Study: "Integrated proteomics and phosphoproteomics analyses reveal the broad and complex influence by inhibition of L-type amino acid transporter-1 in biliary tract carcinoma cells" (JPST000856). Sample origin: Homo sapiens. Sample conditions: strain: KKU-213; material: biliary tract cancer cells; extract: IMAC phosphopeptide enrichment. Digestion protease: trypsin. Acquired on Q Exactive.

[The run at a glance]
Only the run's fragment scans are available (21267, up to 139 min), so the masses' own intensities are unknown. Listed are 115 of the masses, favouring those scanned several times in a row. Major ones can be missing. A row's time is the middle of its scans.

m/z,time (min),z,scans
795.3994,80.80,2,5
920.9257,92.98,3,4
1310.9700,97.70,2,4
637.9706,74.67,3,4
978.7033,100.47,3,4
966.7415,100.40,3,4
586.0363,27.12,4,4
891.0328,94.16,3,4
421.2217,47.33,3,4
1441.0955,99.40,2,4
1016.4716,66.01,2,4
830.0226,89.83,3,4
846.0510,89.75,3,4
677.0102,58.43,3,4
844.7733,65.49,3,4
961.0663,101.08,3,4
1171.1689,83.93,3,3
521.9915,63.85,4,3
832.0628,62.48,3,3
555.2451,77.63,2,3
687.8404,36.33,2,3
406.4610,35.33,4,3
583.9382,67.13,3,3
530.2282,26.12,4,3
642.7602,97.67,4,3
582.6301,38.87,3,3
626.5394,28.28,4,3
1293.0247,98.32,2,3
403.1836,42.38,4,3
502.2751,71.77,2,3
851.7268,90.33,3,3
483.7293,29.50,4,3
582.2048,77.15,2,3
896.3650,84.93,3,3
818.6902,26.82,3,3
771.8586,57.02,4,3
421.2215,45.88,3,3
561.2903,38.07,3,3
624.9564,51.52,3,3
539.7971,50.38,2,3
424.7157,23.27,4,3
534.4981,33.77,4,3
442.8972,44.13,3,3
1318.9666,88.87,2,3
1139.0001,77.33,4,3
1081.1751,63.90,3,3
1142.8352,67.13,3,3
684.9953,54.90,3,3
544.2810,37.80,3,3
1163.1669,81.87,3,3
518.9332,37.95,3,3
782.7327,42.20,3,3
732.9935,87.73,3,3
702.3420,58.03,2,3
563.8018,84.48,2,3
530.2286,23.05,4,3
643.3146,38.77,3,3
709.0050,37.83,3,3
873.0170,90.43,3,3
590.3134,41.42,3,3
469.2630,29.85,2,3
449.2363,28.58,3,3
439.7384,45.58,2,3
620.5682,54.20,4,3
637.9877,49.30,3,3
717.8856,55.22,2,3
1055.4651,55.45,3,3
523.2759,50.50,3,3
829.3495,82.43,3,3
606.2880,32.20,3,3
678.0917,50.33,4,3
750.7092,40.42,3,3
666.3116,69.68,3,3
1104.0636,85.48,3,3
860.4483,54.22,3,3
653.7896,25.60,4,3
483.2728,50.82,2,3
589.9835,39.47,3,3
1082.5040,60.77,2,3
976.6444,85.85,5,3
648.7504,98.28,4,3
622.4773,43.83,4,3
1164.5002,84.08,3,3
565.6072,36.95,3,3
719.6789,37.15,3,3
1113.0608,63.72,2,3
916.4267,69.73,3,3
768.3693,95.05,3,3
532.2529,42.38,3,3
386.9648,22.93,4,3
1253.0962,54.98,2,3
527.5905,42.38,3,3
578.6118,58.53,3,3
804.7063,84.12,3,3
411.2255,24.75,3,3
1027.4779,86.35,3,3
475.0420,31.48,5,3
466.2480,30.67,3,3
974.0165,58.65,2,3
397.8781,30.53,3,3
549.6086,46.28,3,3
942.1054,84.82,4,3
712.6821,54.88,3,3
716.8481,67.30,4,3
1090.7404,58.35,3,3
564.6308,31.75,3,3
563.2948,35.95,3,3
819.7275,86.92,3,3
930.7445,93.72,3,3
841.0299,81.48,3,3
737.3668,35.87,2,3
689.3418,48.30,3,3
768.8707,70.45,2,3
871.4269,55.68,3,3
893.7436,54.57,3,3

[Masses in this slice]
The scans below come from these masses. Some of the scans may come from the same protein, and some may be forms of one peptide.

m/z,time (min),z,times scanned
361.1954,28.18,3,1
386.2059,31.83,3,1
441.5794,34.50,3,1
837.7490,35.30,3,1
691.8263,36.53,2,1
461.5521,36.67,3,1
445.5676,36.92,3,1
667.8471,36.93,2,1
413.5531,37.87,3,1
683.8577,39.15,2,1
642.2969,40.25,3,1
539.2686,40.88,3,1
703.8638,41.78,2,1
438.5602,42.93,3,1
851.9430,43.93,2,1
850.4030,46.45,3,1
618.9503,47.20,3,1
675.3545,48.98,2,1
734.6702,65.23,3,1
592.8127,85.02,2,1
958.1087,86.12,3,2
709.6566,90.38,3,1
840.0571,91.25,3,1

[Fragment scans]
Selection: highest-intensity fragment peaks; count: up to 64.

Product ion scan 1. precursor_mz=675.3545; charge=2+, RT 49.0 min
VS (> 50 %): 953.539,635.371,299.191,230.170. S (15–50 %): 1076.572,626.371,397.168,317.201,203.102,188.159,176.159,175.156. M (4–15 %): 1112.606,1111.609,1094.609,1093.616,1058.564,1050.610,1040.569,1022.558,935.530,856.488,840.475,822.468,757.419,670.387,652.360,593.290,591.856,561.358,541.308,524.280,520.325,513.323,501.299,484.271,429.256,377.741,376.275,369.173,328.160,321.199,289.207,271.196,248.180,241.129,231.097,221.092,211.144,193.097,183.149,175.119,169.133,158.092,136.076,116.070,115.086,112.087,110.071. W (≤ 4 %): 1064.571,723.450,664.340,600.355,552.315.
Annotated peaks: 203.10 is y2+; 670.39 is y6+; 757.42 is y7+; 856.49 is y8+; 953.54 is y9+; 397.17 is b1+; 593.29 is b3+; 552.32 is y5-NH3+; 935.53 is y9-H2O+; 369.17 is a1+; 626.37 is prec-H3PO4++; 541.31 is int(PVSTR); 112.09 is immonium R-NH3; 230.17 is intact tag
Proposed peptides:
  [TMT6plex]-S[Phospho]PVSTRPLPS	secure

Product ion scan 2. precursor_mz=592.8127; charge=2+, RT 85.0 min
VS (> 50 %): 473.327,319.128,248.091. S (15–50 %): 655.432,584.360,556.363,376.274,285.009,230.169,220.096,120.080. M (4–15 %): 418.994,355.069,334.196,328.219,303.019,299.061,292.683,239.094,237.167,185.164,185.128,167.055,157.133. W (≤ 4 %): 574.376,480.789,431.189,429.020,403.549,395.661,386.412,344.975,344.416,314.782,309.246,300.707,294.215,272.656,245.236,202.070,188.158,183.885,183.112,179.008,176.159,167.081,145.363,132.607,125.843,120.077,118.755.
Annotated peaks: no ion series assigned
Proposed peptides: unassigned

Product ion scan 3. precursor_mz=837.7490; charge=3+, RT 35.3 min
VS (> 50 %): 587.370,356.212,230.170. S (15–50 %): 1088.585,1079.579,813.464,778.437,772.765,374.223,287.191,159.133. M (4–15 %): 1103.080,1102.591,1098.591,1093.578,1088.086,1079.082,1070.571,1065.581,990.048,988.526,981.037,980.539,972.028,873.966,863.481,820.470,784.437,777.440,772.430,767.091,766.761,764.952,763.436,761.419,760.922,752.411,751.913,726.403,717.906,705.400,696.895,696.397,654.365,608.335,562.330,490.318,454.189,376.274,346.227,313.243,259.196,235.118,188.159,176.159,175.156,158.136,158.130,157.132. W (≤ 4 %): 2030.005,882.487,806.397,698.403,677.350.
Annotated peaks: 376.27 is y1+; 490.32 is y2+; 587.37 is y3+; 813.46 is y5+; 287.19 is b1+; 454.19 is b2+; 698.40 is y4-H2O+; 882.49 is y6-H3PO4+; 863.48 is y12-H3PO4++; 980.54 is y14-H3PO4++; 356.21 is b2-H3PO4+; 677.35 is b5-H3PO4+; 806.40 is b6-H3PO4+; 259.20 is a1+; 230.17 is intact tag; 981.04 is y14-H3PO4++ isotope
Proposed peptides:
  [TMT6plex]-GS[Phospho]PHSEGGK[TMT6plex]RS[Phospho]PEPNK[TMT6plex]	probable

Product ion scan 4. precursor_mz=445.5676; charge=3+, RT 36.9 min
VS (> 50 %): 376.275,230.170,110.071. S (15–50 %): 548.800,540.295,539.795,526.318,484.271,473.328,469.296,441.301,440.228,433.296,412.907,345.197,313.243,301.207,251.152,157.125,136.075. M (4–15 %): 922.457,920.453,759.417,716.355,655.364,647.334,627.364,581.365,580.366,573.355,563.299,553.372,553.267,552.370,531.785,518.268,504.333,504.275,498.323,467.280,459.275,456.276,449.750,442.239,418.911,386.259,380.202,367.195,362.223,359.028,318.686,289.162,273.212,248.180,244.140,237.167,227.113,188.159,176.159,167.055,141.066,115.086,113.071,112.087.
Annotated peaks: 376.28 is y1+; 433.30 is y2+; 504.33 is y3+; 345.20 is b1+; 251.15 is b2++; 573.36 is y4-H3PO4+; 484.27 is b2-NH3+; 647.33 is b3-NH3+; 367.20 is b4-H3PO4++; 412.91 is prec-H3PO4+++; 112.09 is immonium R-NH3; 136.08 is immonium Y; 230.17 is intact tag
Proposed peptides:
  [TMT6plex]-DRYS[Phospho]AGK[TMT6plex]	secure

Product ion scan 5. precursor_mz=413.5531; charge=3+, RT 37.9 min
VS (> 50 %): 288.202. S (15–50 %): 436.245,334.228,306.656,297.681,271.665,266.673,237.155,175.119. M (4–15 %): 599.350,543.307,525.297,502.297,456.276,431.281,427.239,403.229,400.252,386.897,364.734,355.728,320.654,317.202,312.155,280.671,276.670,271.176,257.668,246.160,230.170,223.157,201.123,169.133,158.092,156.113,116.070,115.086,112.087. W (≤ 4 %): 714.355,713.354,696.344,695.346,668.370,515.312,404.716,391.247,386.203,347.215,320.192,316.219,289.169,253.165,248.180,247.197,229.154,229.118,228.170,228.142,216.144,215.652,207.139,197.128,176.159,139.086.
Annotated peaks: 175.12 is y1+; 288.20 is y2+; 403.23 is y3+; 502.30 is y4+; 599.35 is y5+; 317.20 is b1+; 237.16 is b2++; 320.65 is b3++; 158.09 is y1-NH3+; 271.18 is y2-NH3+; 386.20 is y3-NH3+; 668.37 is y6-H3PO4+; 456.28 is b2-NH3+; 271.67 is b3-H3PO4++; 320.19 is b4-H3PO4++; 427.24 is b6-H3PO4++; 169.13 is int(PV-CO); 197.13 is int(PV); 201.12 is int(DL-CO); 229.12 is int(DL); 312.16 is int(PVD); 112.09 is immonium R-NH3; 230.17 is intact tag
Proposed peptides:
  [TMT6plex]-SRS[Phospho]PVDLR	secure

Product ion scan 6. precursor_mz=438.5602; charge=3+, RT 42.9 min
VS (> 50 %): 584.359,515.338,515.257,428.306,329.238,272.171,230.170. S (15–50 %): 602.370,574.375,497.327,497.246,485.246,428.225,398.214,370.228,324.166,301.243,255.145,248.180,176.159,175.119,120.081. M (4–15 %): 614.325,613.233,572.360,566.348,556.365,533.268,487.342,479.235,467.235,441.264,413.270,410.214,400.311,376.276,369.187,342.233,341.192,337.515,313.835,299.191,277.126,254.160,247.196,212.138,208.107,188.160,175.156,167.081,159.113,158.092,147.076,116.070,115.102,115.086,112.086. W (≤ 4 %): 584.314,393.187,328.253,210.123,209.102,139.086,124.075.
Annotated peaks: 175.12 is y1+; 272.17 is y2+; 613.23 is y5+; 329.24 is b1+; 428.31 is b2+; 515.34 is b3+; 602.37 is b4+; 158.09 is y1-NH3+; 254.16 is y2-H2O+; 255.15 is y2-NH3+; 341.19 is y3-H3PO4+; 428.23 is y4-H3PO4+; 515.26 is y5-H3PO4+; 614.33 is y6-H3PO4+; 497.33 is b3-H2O+; 584.36 is b4-H2O+; 301.24 is a1+; 400.31 is a2+; 487.34 is a3+; 574.38 is a4+; 112.09 is immonium R-NH3; 230.17 is intact tag
Proposed peptides:
  [TMT6plex]-VVSSVSSS[Phospho]PR	probable

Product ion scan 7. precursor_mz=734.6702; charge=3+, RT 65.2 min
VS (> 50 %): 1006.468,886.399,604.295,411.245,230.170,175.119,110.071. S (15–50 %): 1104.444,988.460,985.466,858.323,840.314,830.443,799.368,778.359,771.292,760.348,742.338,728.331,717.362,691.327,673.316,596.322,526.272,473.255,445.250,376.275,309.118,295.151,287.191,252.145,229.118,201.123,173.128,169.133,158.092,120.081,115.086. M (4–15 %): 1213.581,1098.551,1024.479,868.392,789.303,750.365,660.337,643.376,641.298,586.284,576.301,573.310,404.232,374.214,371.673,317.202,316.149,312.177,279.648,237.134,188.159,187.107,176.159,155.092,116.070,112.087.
Annotated peaks: 175.12 is y1+; 312.18 is y2+; 411.25 is y3+; 526.27 is y4+; 641.30 is y5+; 728.33 is y6+; 799.37 is y7+; 886.40 is y8+; 985.47 is y9+; 1098.55 is y10+; 1213.58 is y11+; 317.20 is b1+; 404.23 is b2+; 789.30 is b5+; 1104.44 is b8+; 158.09 is y1-NH3+; 295.15 is y2-NH3+; 868.39 is y8-H2O+; 473.26 is b3-H3PO4+; 604.30 is b4-H3PO4+; 691.33 is b5-H3PO4+; 771.29 is b5-H2O+; 778.36 is b6-H3PO4+; 858.32 is b6-H2O+; 1006.47 is b8-H3PO4+; 173.13 is int(SI-CO); 187.11 is int(VS); 201.12 is int(SI); 229.12 is int(ID); 237.13 is int(VH); 316.15 is int(SID); 110.07 is immonium H; 112.09 is immonium R-NH3; 230.17 is intact tag
Proposed peptides:
  [TMT6plex]-SSS[Phospho]MSSIDLVSASDDVHR	probable

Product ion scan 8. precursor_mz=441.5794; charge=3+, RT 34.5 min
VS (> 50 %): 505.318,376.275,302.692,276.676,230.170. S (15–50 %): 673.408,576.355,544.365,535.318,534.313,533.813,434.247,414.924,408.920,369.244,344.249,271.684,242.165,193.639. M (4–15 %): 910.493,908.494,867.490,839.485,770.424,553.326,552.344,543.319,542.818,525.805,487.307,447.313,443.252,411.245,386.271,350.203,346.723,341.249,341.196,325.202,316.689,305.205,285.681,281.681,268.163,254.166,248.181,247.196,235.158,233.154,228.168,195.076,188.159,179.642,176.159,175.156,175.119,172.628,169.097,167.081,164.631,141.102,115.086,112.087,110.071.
Annotated peaks: 376.28 is y1+; 505.32 is y2+; 576.36 is y3+; 673.41 is y4+; 386.27 is b1+; 193.64 is b1++; 242.17 is b2++; 487.31 is y2-H2O+; 839.49 is y6-H3PO4+; 552.34 is b3-H3PO4+; 276.68 is b3-H3PO4++; 325.20 is b4-H3PO4++; 408.92 is prec-H3PO4+++; 141.10 is int(PA-CO); 169.10 is int(PA); 112.09 is immonium R-NH3; 230.17 is intact tag
Proposed peptides:
  [TMT6plex]-RPS[Phospho]PAEK[TMT6plex]	secure

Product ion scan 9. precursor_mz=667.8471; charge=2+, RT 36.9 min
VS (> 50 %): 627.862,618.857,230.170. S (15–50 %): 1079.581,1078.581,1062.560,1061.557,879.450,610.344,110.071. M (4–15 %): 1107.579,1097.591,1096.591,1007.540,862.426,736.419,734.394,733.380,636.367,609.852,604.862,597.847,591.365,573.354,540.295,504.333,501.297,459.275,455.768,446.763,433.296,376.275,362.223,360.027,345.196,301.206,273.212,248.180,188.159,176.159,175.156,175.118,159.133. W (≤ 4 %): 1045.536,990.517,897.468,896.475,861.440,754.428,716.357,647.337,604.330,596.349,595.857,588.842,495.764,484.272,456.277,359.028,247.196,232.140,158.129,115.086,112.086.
Same neutral mass as scan 4, in a different charge state and at about the same time. The peaks in common include that scan's b1+, y1+, y2+ and y3+.
Annotated peaks: 376.28 is y1+; 433.30 is y2+; 504.33 is y3+; 345.20 is b1+; 501.30 is b2+; 573.35 is y4-H3PO4+; 736.42 is y5-H3PO4+; 446.76 is y6-H3PO4++; 484.27 is b2-NH3+; 647.34 is b3-NH3+; 733.38 is b4-H3PO4+; 861.44 is b6-H3PO4+; 636.37 is a3+; 618.86 is prec-H3PO4++; 112.09 is immonium R-NH3; 230.17 is intact tag
Proposed peptides:
  [TMT6plex]-DRYS[Phospho]AGK[TMT6plex]	secure

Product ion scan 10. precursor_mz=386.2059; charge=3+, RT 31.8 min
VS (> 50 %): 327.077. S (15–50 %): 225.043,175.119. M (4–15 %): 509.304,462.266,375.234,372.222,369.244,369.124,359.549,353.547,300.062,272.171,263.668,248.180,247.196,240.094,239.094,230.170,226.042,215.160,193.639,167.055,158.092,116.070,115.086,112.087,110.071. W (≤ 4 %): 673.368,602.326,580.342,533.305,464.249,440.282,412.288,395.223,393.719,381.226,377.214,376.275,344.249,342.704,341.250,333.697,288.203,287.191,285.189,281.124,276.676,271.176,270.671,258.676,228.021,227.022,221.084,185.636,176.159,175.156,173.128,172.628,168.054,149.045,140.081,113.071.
Annotated peaks: 175.12 is y1+; 288.20 is y2+; 375.23 is y3+; 462.27 is y4+; 533.31 is y5+; 193.64 is b1++; 158.09 is y1-NH3+; 271.18 is y2-NH3+; 602.33 is y6-H3PO4+; 673.37 is y7-H3PO4+; 440.28 is b2-NH3+; 263.67 is b3-H3PO4++; 342.70 is b5-H3PO4++; 353.55 is prec-H3PO4+++; 112.09 is immonium R-NH3; 230.17 is intact tag
Proposed peptides:
  [TMT6plex]-RAS[Phospho]ASSLR	secure

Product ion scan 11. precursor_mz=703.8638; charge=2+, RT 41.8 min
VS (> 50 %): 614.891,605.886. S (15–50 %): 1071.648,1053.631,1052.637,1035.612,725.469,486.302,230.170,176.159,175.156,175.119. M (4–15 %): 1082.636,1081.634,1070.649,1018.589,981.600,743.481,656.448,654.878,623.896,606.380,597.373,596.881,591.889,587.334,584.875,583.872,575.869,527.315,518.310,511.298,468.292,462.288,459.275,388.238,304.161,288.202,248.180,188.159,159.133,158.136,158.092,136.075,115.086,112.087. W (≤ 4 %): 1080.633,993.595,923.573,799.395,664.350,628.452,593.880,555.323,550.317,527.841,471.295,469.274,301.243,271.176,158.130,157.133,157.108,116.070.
Annotated peaks: 175.12 is y1+; 288.20 is y2+; 486.30 is y4+; 157.11 is y1-H2O+; 158.09 is y1-NH3+; 271.18 is y2-NH3+; 468.29 is y4-H2O+; 469.27 is y4-NH3+; 555.32 is y5-H3PO4+; 656.45 is b2-H3PO4+; 654.88 is prec-H3PO4++; 112.09 is immonium R-NH3; 230.17 is intact tag
Proposed peptides:
  [TMT6plex]-S[Phospho]K[TMT6plex]S[Phospho]PTLR	favoured
  [TMT6plex]-S[Phospho]K[TMT6plex]SPT[Phospho]LR	outside chance
Positional isomers that this scan does not fully resolve.

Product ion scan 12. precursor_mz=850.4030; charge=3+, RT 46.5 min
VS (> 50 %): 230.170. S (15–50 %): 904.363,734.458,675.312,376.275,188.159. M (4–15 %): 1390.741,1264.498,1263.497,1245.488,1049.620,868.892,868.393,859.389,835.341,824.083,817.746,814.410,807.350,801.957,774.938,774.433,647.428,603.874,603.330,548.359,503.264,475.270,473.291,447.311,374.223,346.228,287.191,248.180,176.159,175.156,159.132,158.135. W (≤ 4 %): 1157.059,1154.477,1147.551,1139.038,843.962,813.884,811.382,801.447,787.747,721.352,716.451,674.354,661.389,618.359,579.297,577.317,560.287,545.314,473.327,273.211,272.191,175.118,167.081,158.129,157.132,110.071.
Annotated peaks: 376.28 is y1+; 447.31 is y2+; 548.36 is y3+; 647.43 is y4+; 287.19 is b1+; 374.22 is b2+; 503.26 is b3+; 560.29 is b4+; 675.31 is b5+; 835.34 is b6+; 1263.50 is b10+; 868.39 is b12++; 716.45 is y5-H3PO4+; 904.36 is b7-H2O+; 1245.49 is b10-H2O+; 859.39 is b12-H2O++; 346.23 is a2+; 475.27 is a3+; 807.35 is a6+; 817.75 is prec-H3PO4+++; 814.41 is int(PEDK[TMT6plex]N[Deamidated]); 230.17 is intact tag; 1264.50 is b10+ isotope
Proposed peptides:
  [TMT6plex]-GSEGDC[Carbamidomethyl]SPEDK[TMT6plex]N[Deamidated]S[Phospho]VTAK[TMT6plex]	favoured
  [TMT6plex]-GSEGDC[Carbamidomethyl]S[Phospho]PEDK[TMT6plex]NSVTAK[TMT6plex] selected as M+1	outside chance

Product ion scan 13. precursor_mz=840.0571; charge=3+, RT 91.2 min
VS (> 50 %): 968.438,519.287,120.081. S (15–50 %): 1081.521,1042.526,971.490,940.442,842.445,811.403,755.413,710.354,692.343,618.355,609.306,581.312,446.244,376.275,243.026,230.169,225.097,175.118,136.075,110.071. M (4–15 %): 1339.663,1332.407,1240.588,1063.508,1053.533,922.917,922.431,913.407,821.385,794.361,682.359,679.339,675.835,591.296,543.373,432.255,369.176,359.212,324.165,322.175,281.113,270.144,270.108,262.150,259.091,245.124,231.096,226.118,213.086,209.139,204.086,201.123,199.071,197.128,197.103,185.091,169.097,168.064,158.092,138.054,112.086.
Annotated peaks: 175.12 is y1+; 262.15 is y2+; 432.26 is y4+; 519.29 is y5+; 618.36 is y6+; 755.41 is y7+; 842.45 is y8+; 971.49 is y9+; 1042.53 is y10+; 359.21 is b1+; 446.24 is b2+; 609.31 is b3+; 710.35 is b4+; 968.44 is b6+; 1081.52 is b7+; 158.09 is y1-NH3+; 245.12 is y2-NH3+; 1240.59 is y12-H3PO4+; 1339.66 is y13-H3PO4+; 591.30 is b3-H2O+; 692.34 is b4-H2O+; 821.39 is b5-H2O+; 1063.51 is b7-H2O+; 581.31 is a3+; 682.36 is a4+; 940.44 is a6+; 1053.53 is a7+; 197.10 is int(SH-CO); 201.12 is int(IS); 213.09 is int(TE-H2O); 225.10 is int(SH); 231.10 is int(TE); 259.09 is int(EE); 324.17 is int(SHV); 110.07 is immonium H; 112.09 is immonium R-NH3; 136.08 is immonium Y; 230.17 is intact tag
Proposed peptides:
  [TMT6plex]-ESYTEEIVS[Phospho]EAESHVSGISR	secure

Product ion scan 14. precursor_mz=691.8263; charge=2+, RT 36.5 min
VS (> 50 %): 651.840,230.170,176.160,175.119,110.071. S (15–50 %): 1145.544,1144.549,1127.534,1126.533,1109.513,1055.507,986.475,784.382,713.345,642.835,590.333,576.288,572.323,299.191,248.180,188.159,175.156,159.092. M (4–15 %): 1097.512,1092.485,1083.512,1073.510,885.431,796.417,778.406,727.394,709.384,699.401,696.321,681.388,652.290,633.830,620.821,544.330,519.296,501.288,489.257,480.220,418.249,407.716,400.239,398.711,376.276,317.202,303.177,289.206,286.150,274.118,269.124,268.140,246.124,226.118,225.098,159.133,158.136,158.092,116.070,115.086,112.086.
Annotated peaks: 175.12 is y1+; 303.18 is y2+; 489.26 is y3+; 576.29 is y4+; 713.35 is y5+; 784.38 is y6+; 885.43 is y7+; 986.48 is y8+; 158.09 is y1-NH3+; 286.15 is y2-NH3+; 696.32 is y5-NH3+; 400.24 is b2-H3PO4+; 501.29 is b3-H3PO4+; 572.32 is b4-H3PO4+; 652.29 is b4-H2O+; 709.38 is b5-H3PO4+; 796.42 is b6-H3PO4+; 398.71 is b6-H3PO4++; 642.84 is prec-H3PO4++; 110.07 is immonium H; 112.09 is immonium R-NH3; 159.09 is immonium W; 230.17 is intact tag
Proposed peptides:
  [TMT6plex]-S[Phospho]TTAHSWQR	favoured
  [TMT6plex]-ST[Phospho]TAHSWQR	outside chance
Positional isomers that this scan does not fully resolve.

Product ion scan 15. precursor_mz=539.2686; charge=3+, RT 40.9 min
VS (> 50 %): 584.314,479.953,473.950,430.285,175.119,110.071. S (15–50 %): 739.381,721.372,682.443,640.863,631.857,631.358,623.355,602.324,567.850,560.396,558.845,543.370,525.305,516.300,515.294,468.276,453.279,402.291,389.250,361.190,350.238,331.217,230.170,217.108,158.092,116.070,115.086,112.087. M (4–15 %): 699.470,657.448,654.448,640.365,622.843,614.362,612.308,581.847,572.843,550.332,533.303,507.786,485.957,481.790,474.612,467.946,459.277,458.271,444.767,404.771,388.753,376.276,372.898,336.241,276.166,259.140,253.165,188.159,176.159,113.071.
Annotated peaks: 175.12 is y1+; 276.17 is y2+; 389.25 is y3+; 331.22 is b1+; 430.29 is b2+; 543.37 is b3+; 699.47 is b4+; 350.24 is b4++; 158.09 is y1-NH3+; 259.14 is y2-NH3+; 458.27 is y4-H3PO4+; 515.29 is y5-H3PO4+; 682.44 is b4-NH3+; 453.28 is b6-H3PO4++; 481.79 is b7-H3PO4++; 402.29 is a2+; 110.07 is immonium H; 112.09 is immonium R-NH3; 230.17 is intact tag
Proposed peptides:
  [TMT6plex]-TVLRHS[Phospho]GS[Phospho]LTR	probable

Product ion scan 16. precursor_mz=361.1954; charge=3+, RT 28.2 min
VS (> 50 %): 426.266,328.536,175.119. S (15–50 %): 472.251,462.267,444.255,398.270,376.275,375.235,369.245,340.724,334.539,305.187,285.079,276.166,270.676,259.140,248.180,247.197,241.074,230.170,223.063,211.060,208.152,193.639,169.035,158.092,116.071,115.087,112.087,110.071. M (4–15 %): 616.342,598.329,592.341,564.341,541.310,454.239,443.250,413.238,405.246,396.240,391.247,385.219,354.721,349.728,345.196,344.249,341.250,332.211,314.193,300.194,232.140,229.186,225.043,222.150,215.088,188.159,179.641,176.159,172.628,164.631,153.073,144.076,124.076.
Annotated peaks: 175.12 is y1+; 276.17 is y2+; 375.24 is y3+; 193.64 is b1++; 222.15 is b2++; 270.68 is b3++; 158.09 is y1-NH3+; 259.14 is y2-NH3+; 444.26 is y4-H3PO4+; 541.31 is y5-H3PO4+; 598.33 is y6-H3PO4+; 426.27 is b2-NH3+; 305.19 is b4-H3PO4++; 354.72 is b5-H3PO4++; 405.25 is b6-H3PO4++; 328.54 is prec-H3PO4+++; 112.09 is immonium R-NH3; 230.17 is intact tag
Proposed peptides:
  [TMT6plex]-RGPS[Phospho]VTR	secure

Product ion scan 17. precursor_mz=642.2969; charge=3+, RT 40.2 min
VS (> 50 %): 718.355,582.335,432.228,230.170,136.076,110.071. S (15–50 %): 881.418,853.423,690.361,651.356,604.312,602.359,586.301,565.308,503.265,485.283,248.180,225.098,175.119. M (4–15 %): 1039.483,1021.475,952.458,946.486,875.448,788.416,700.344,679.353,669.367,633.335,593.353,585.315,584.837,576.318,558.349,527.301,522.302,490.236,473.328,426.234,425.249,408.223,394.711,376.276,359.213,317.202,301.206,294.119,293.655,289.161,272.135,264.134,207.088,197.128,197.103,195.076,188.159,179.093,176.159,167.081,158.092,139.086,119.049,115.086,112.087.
Annotated peaks: 175.12 is y1+; 289.16 is y2+; 485.28 is y4+; 582.34 is y5+; 317.20 is b1+; 432.23 is b2+; 503.27 is b3+; 604.31 is b4+; 718.36 is b5+; 881.42 is b6+; 952.46 is b7+; 1039.48 is b8+; 158.09 is y1-NH3+; 272.14 is y2-NH3+; 565.31 is y5-NH3+; 651.36 is y6-H3PO4+; 788.42 is y7-H3PO4+; 394.71 is y7-H3PO4++; 875.45 is y8-H3PO4+; 946.49 is y9-H3PO4+; 586.30 is b4-H2O+; 700.34 is b5-H2O+; 1021.48 is b8-H2O+; 576.32 is a4+; 690.36 is a5+; 853.42 is a6+; 197.10 is int(SH-CO); 197.13 is int(PV); 207.09 is int(SH-H2O); 225.10 is int(SH); 408.22 is int(PPVN); 110.07 is immonium H; 112.09 is immonium R-NH3; 136.08 is immonium Y; 230.17 is intact tag
Proposed peptides:
  [TMT6plex]-SDATNYASHS[Phospho]PPVNR	secure

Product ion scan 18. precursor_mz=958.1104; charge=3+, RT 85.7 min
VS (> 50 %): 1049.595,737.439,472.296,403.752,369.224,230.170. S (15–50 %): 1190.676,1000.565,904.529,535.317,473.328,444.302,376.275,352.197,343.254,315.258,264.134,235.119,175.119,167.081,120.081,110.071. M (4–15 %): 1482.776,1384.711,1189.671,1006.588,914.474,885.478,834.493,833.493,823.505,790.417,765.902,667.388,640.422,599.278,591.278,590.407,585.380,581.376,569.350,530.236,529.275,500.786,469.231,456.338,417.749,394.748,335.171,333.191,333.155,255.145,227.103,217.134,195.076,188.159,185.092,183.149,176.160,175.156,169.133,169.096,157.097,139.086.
Annotated peaks: 175.12 is y1+; 369.22 is y3+; 581.38 is y5+; 823.51 is y7+; 1049.60 is y9+; 343.25 is b1+; 472.30 is b2+; 569.35 is b3+; 255.15 is y2-NH3+; 352.20 is y3-NH3+; 1384.71 is y12-H3PO4+; 737.44 is b5-H3PO4+; 834.49 is b6-H3PO4+; 315.26 is a1+; 444.30 is a2+; 227.10 is int(EP); 235.12 is int(PH); 469.23 is int(PELE); 110.07 is immonium H; 230.17 is intact tag
Proposed peptides:
  [TMT6plex]-LEPVS[Phospho]PPS[Phospho]PPHT[Phospho]DPELELVPPR	secure

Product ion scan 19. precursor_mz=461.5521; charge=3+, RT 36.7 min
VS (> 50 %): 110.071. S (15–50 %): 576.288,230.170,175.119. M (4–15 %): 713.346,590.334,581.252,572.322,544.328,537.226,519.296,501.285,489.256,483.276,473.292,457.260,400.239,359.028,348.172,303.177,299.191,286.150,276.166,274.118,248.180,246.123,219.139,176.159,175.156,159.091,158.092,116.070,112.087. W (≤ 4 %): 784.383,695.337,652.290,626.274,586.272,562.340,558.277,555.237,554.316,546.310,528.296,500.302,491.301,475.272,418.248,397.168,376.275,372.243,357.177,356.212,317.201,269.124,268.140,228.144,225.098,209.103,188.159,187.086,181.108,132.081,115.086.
Annotated peaks: 175.12 is y1+; 303.18 is y2+; 489.26 is y3+; 576.29 is y4+; 713.35 is y5+; 357.18 is y5++; 784.38 is y6+; 397.17 is b1+; 158.09 is y1-NH3+; 286.15 is y2-NH3+; 558.28 is y4-H2O+; 695.34 is y5-H2O+; 348.17 is y5-H2O++; 400.24 is b2-H3PO4+; 501.29 is b3-H3PO4+; 581.25 is b3-H2O+; 572.32 is b4-H3PO4+; 652.29 is b4-H2O+; 181.11 is int(AH-CO); 209.10 is int(AH); 225.10 is int(HS); 246.12 is int(SW-CO); 274.12 is int(SW); 110.07 is immonium H; 112.09 is immonium R-NH3; 159.09 is immonium W; 230.17 is intact tag
Proposed peptides:
  [TMT6plex]-S[Phospho]TTAHSWQR	uncertain
  [TMT6plex]-STT[Phospho]AHSWQR	outside chance
  [TMT6plex]-ST[Phospho]TAHSWQR	outside chance
Positional isomers that this scan does not fully resolve.

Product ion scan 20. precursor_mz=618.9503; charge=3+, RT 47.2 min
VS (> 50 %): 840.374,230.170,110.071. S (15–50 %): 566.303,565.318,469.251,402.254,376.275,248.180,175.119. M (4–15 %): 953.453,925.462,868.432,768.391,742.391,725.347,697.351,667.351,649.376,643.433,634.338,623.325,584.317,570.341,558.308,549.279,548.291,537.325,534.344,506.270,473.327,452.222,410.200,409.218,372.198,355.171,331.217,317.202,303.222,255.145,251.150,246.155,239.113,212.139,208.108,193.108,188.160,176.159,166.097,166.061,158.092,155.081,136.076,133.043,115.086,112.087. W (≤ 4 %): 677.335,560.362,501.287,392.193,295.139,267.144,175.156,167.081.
Annotated peaks: 175.12 is y1+; 246.16 is y2+; 331.22 is b1+; 402.25 is b2+; 565.32 is b3+; 725.35 is b4+; 840.37 is b5+; 953.45 is b6+; 158.09 is y1-NH3+; 372.20 is y4-H3PO4+; 469.25 is y5-H3PO4+; 566.30 is y6-H3PO4+; 667.35 is y7-H3PO4+; 303.22 is a1+; 537.33 is a3+; 697.35 is a4+; 925.46 is a6+; 155.08 is int(PG); 239.11 is int(HT); 251.15 is int(IH); 110.07 is immonium H; 112.09 is immonium R-NH3; 133.04 is immonium C(cam); 136.08 is immonium Y; 230.17 is intact tag
Proposed peptides:
  [TMT6plex]-TAYC[Carbamidomethyl]DIHTPPGS[Phospho]AR	favoured
  [TMT6plex]-TAYC[Carbamidomethyl]DIHT[Phospho]PPGSAR	outside chance
Positional isomers that this scan does not fully resolve.

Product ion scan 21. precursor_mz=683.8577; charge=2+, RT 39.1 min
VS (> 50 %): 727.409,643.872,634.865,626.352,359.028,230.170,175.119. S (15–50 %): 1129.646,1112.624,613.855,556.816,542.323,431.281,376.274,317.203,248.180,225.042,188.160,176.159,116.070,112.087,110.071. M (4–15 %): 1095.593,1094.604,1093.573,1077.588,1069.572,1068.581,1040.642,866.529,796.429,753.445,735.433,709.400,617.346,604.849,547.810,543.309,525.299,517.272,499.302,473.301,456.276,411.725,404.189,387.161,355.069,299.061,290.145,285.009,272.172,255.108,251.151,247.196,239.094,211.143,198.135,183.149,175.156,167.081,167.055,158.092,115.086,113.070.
Annotated peaks: 175.12 is y1+; 290.15 is y2+; 404.19 is y3+; 517.27 is y4+; 727.41 is y6+; 317.20 is b1+; 473.30 is b2+; 158.09 is y1-NH3+; 387.16 is y3-NH3+; 709.40 is y6-H2O+; 796.43 is y7-H3PO4+; 456.28 is b2-NH3+; 542.32 is b3-H3PO4+; 547.81 is b8-H3PO4++; 634.87 is prec-H3PO4++; 112.09 is immonium R-NH3; 230.17 is intact tag
Proposed peptides:
  [TMT6plex]-SRS[Phospho]PLLNDR	secure

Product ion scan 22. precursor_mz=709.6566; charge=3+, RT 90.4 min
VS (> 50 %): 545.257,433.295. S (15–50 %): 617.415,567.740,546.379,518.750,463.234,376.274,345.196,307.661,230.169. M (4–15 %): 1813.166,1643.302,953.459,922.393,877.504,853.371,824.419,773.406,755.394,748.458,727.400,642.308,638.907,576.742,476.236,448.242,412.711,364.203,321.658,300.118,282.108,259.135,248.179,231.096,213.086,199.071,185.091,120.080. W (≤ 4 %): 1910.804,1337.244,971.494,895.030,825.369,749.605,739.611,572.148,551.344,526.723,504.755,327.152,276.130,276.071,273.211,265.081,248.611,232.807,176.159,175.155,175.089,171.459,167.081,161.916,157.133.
Annotated peaks: 376.27 is y1+; 433.30 is y2+; 546.38 is y3+; 617.42 is y4+; 748.46 is y5+; 877.50 is y6+; 345.20 is b1+; 476.24 is b2+; 853.37 is b5+; 545.26 is b3-H3PO4+; 642.31 is b4-H3PO4+; 755.39 is b5-H3PO4+; 922.39 is b6-H3PO4+; 448.24 is a2+; 213.09 is int(ET-H2O); 231.10 is int(ET); 230.17 is intact tag
Proposed peptides:
  [TMT6plex]-DMS[Phospho]PLS[Phospho]ETEMALGK[TMT6plex]	favoured
  [TMT6plex]-DMS[Phospho]PLSET[Phospho]EMALGK[TMT6plex]	outside chance
Positional isomers that this scan does not fully resolve.

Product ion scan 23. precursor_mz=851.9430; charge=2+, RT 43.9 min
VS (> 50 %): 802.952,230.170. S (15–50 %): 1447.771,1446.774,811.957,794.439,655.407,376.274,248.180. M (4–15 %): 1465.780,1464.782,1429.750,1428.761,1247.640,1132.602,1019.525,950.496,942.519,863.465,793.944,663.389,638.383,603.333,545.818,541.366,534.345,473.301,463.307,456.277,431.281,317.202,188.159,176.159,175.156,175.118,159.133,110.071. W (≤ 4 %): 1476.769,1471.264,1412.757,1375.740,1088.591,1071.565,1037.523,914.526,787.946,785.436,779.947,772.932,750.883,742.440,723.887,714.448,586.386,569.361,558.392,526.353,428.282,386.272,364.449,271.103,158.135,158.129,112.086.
Annotated peaks: 376.27 is y1+; 463.31 is y2+; 534.35 is y3+; 663.39 is y4+; 863.47 is y6+; 950.50 is y7+; 317.20 is b1+; 473.30 is b2+; 586.39 is b3+; 1019.53 is y8-H3PO4+; 1132.60 is y9-H3PO4+; 456.28 is b2-NH3+; 569.36 is b3-NH3+; 655.41 is b4-H3PO4+; 742.44 is b5-H3PO4+; 942.52 is b7-H3PO4+; 1071.57 is b8-H3PO4+; 558.39 is a3+; 802.95 is prec-H3PO4++; 112.09 is immonium R-NH3; 230.17 is intact tag
Proposed peptides:
  [TMT6plex]-SRLS[Phospho]SAEEASK[TMT6plex]	probable

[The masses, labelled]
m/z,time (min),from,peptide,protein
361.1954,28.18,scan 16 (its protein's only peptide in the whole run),[TMT6plex]-RGPS[Phospho]VTR,CLCN2 (rests on one peptide)
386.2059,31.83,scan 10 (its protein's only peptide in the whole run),[TMT6plex]-RAS[Phospho]ASSLR,ARHGAP42 (rests on one peptide)
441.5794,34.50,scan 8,[TMT6plex]-RPS[Phospho]PAEK[TMT6plex],EML4
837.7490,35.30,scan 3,[TMT6plex]-GS[Phospho]PHSEGGK[TMT6plex]RS[Phospho]PEPNK[TMT6plex],NCOR2
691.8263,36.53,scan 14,[TMT6plex]-S[Phospho]TTAHSWQR (site uncertain),GPATCH8
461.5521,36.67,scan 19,[TMT6plex]-S[Phospho]TTAHSWQR (site uncertain),GPATCH8
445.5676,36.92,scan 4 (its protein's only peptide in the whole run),[TMT6plex]-DRYS[Phospho]AGK[TMT6plex],DDX5 (rests on one peptide)
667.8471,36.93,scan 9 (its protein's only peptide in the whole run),[TMT6plex]-DRYS[Phospho]AGK[TMT6plex],DDX5 (rests on one peptide)
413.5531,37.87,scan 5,[TMT6plex]-SRS[Phospho]PVDLR,PRP4K
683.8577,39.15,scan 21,[TMT6plex]-SRS[Phospho]PLLNDR,PRP4K
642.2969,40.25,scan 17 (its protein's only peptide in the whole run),[TMT6plex]-SDATNYASHS[Phospho]PPVNR,STAMBPL1 (rests on one peptide)
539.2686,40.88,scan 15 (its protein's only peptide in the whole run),[TMT6plex]-TVLRHS[Phospho]GS[Phospho]LTR,ATP11A (rests on one peptide)
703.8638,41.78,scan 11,[TMT6plex]-S[Phospho]K[TMT6plex]S[Phospho]PTLR (site uncertain),PRP4K
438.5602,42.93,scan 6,[TMT6plex]-VVSSVSSS[Phospho]PR,KDM5A
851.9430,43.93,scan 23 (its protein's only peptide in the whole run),[TMT6plex]-SRLS[Phospho]SAEEASK[TMT6plex],FRA10AC1 (rests on one peptide)
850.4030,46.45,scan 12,[TMT6plex]-GSEGDC[Carbamidomethyl]SPEDK[TMT6plex]N[Deamidated]S[Phospho]VTAK[TMT6plex] (modification uncertain),GPATCH8
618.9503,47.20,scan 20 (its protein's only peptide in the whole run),[TMT6plex]-TAYC[Carbamidomethyl]DIHTPPGS[Phospho]AR (site uncertain),BRPF1 (rests on one peptide)
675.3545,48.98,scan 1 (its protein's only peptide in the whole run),[TMT6plex]-S[Phospho]PVSTRPLPS,LSM14A (rests on one peptide)
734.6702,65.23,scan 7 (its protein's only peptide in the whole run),[TMT6plex]-SSS[Phospho]MSSIDLVSASDDVHR,CERT1 (or a close relative) (rests on one peptide)
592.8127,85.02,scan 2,unlabelled,-
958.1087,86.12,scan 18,[TMT6plex]-LEPVS[Phospho]PPS[Phospho]PPHT[Phospho]DPELELVPPR,NCOR2
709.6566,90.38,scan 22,[TMT6plex]-DMS[Phospho]PLS[Phospho]ETEMALGK[TMT6plex] (site uncertain),MAP4
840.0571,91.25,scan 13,[TMT6plex]-ESYTEEIVS[Phospho]EAESHVSGISR,DNTTIP2

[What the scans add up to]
- Scans 3 and 18: 2 peptides of Nuclear receptor corepressor 2 (NCOR2, Q9Y618). These scans cover residues 145-166 and 2193-2208 of its 2514 residues.
- Scans 5, 11 and 21: 3 peptides of Serine/threonine-protein kinase PRP4 homolog (PRP4K, Q13523). These scans cover residues 239-245, 292-299 and 366-374 of its 1007 residues.
- Scans 12, 14 and 19: 2 peptides of G patch domain-containing protein 8 (GPATCH8, Q9UKJ3). These scans cover residues 976-984 and 1075-1091 of its 1502 residues.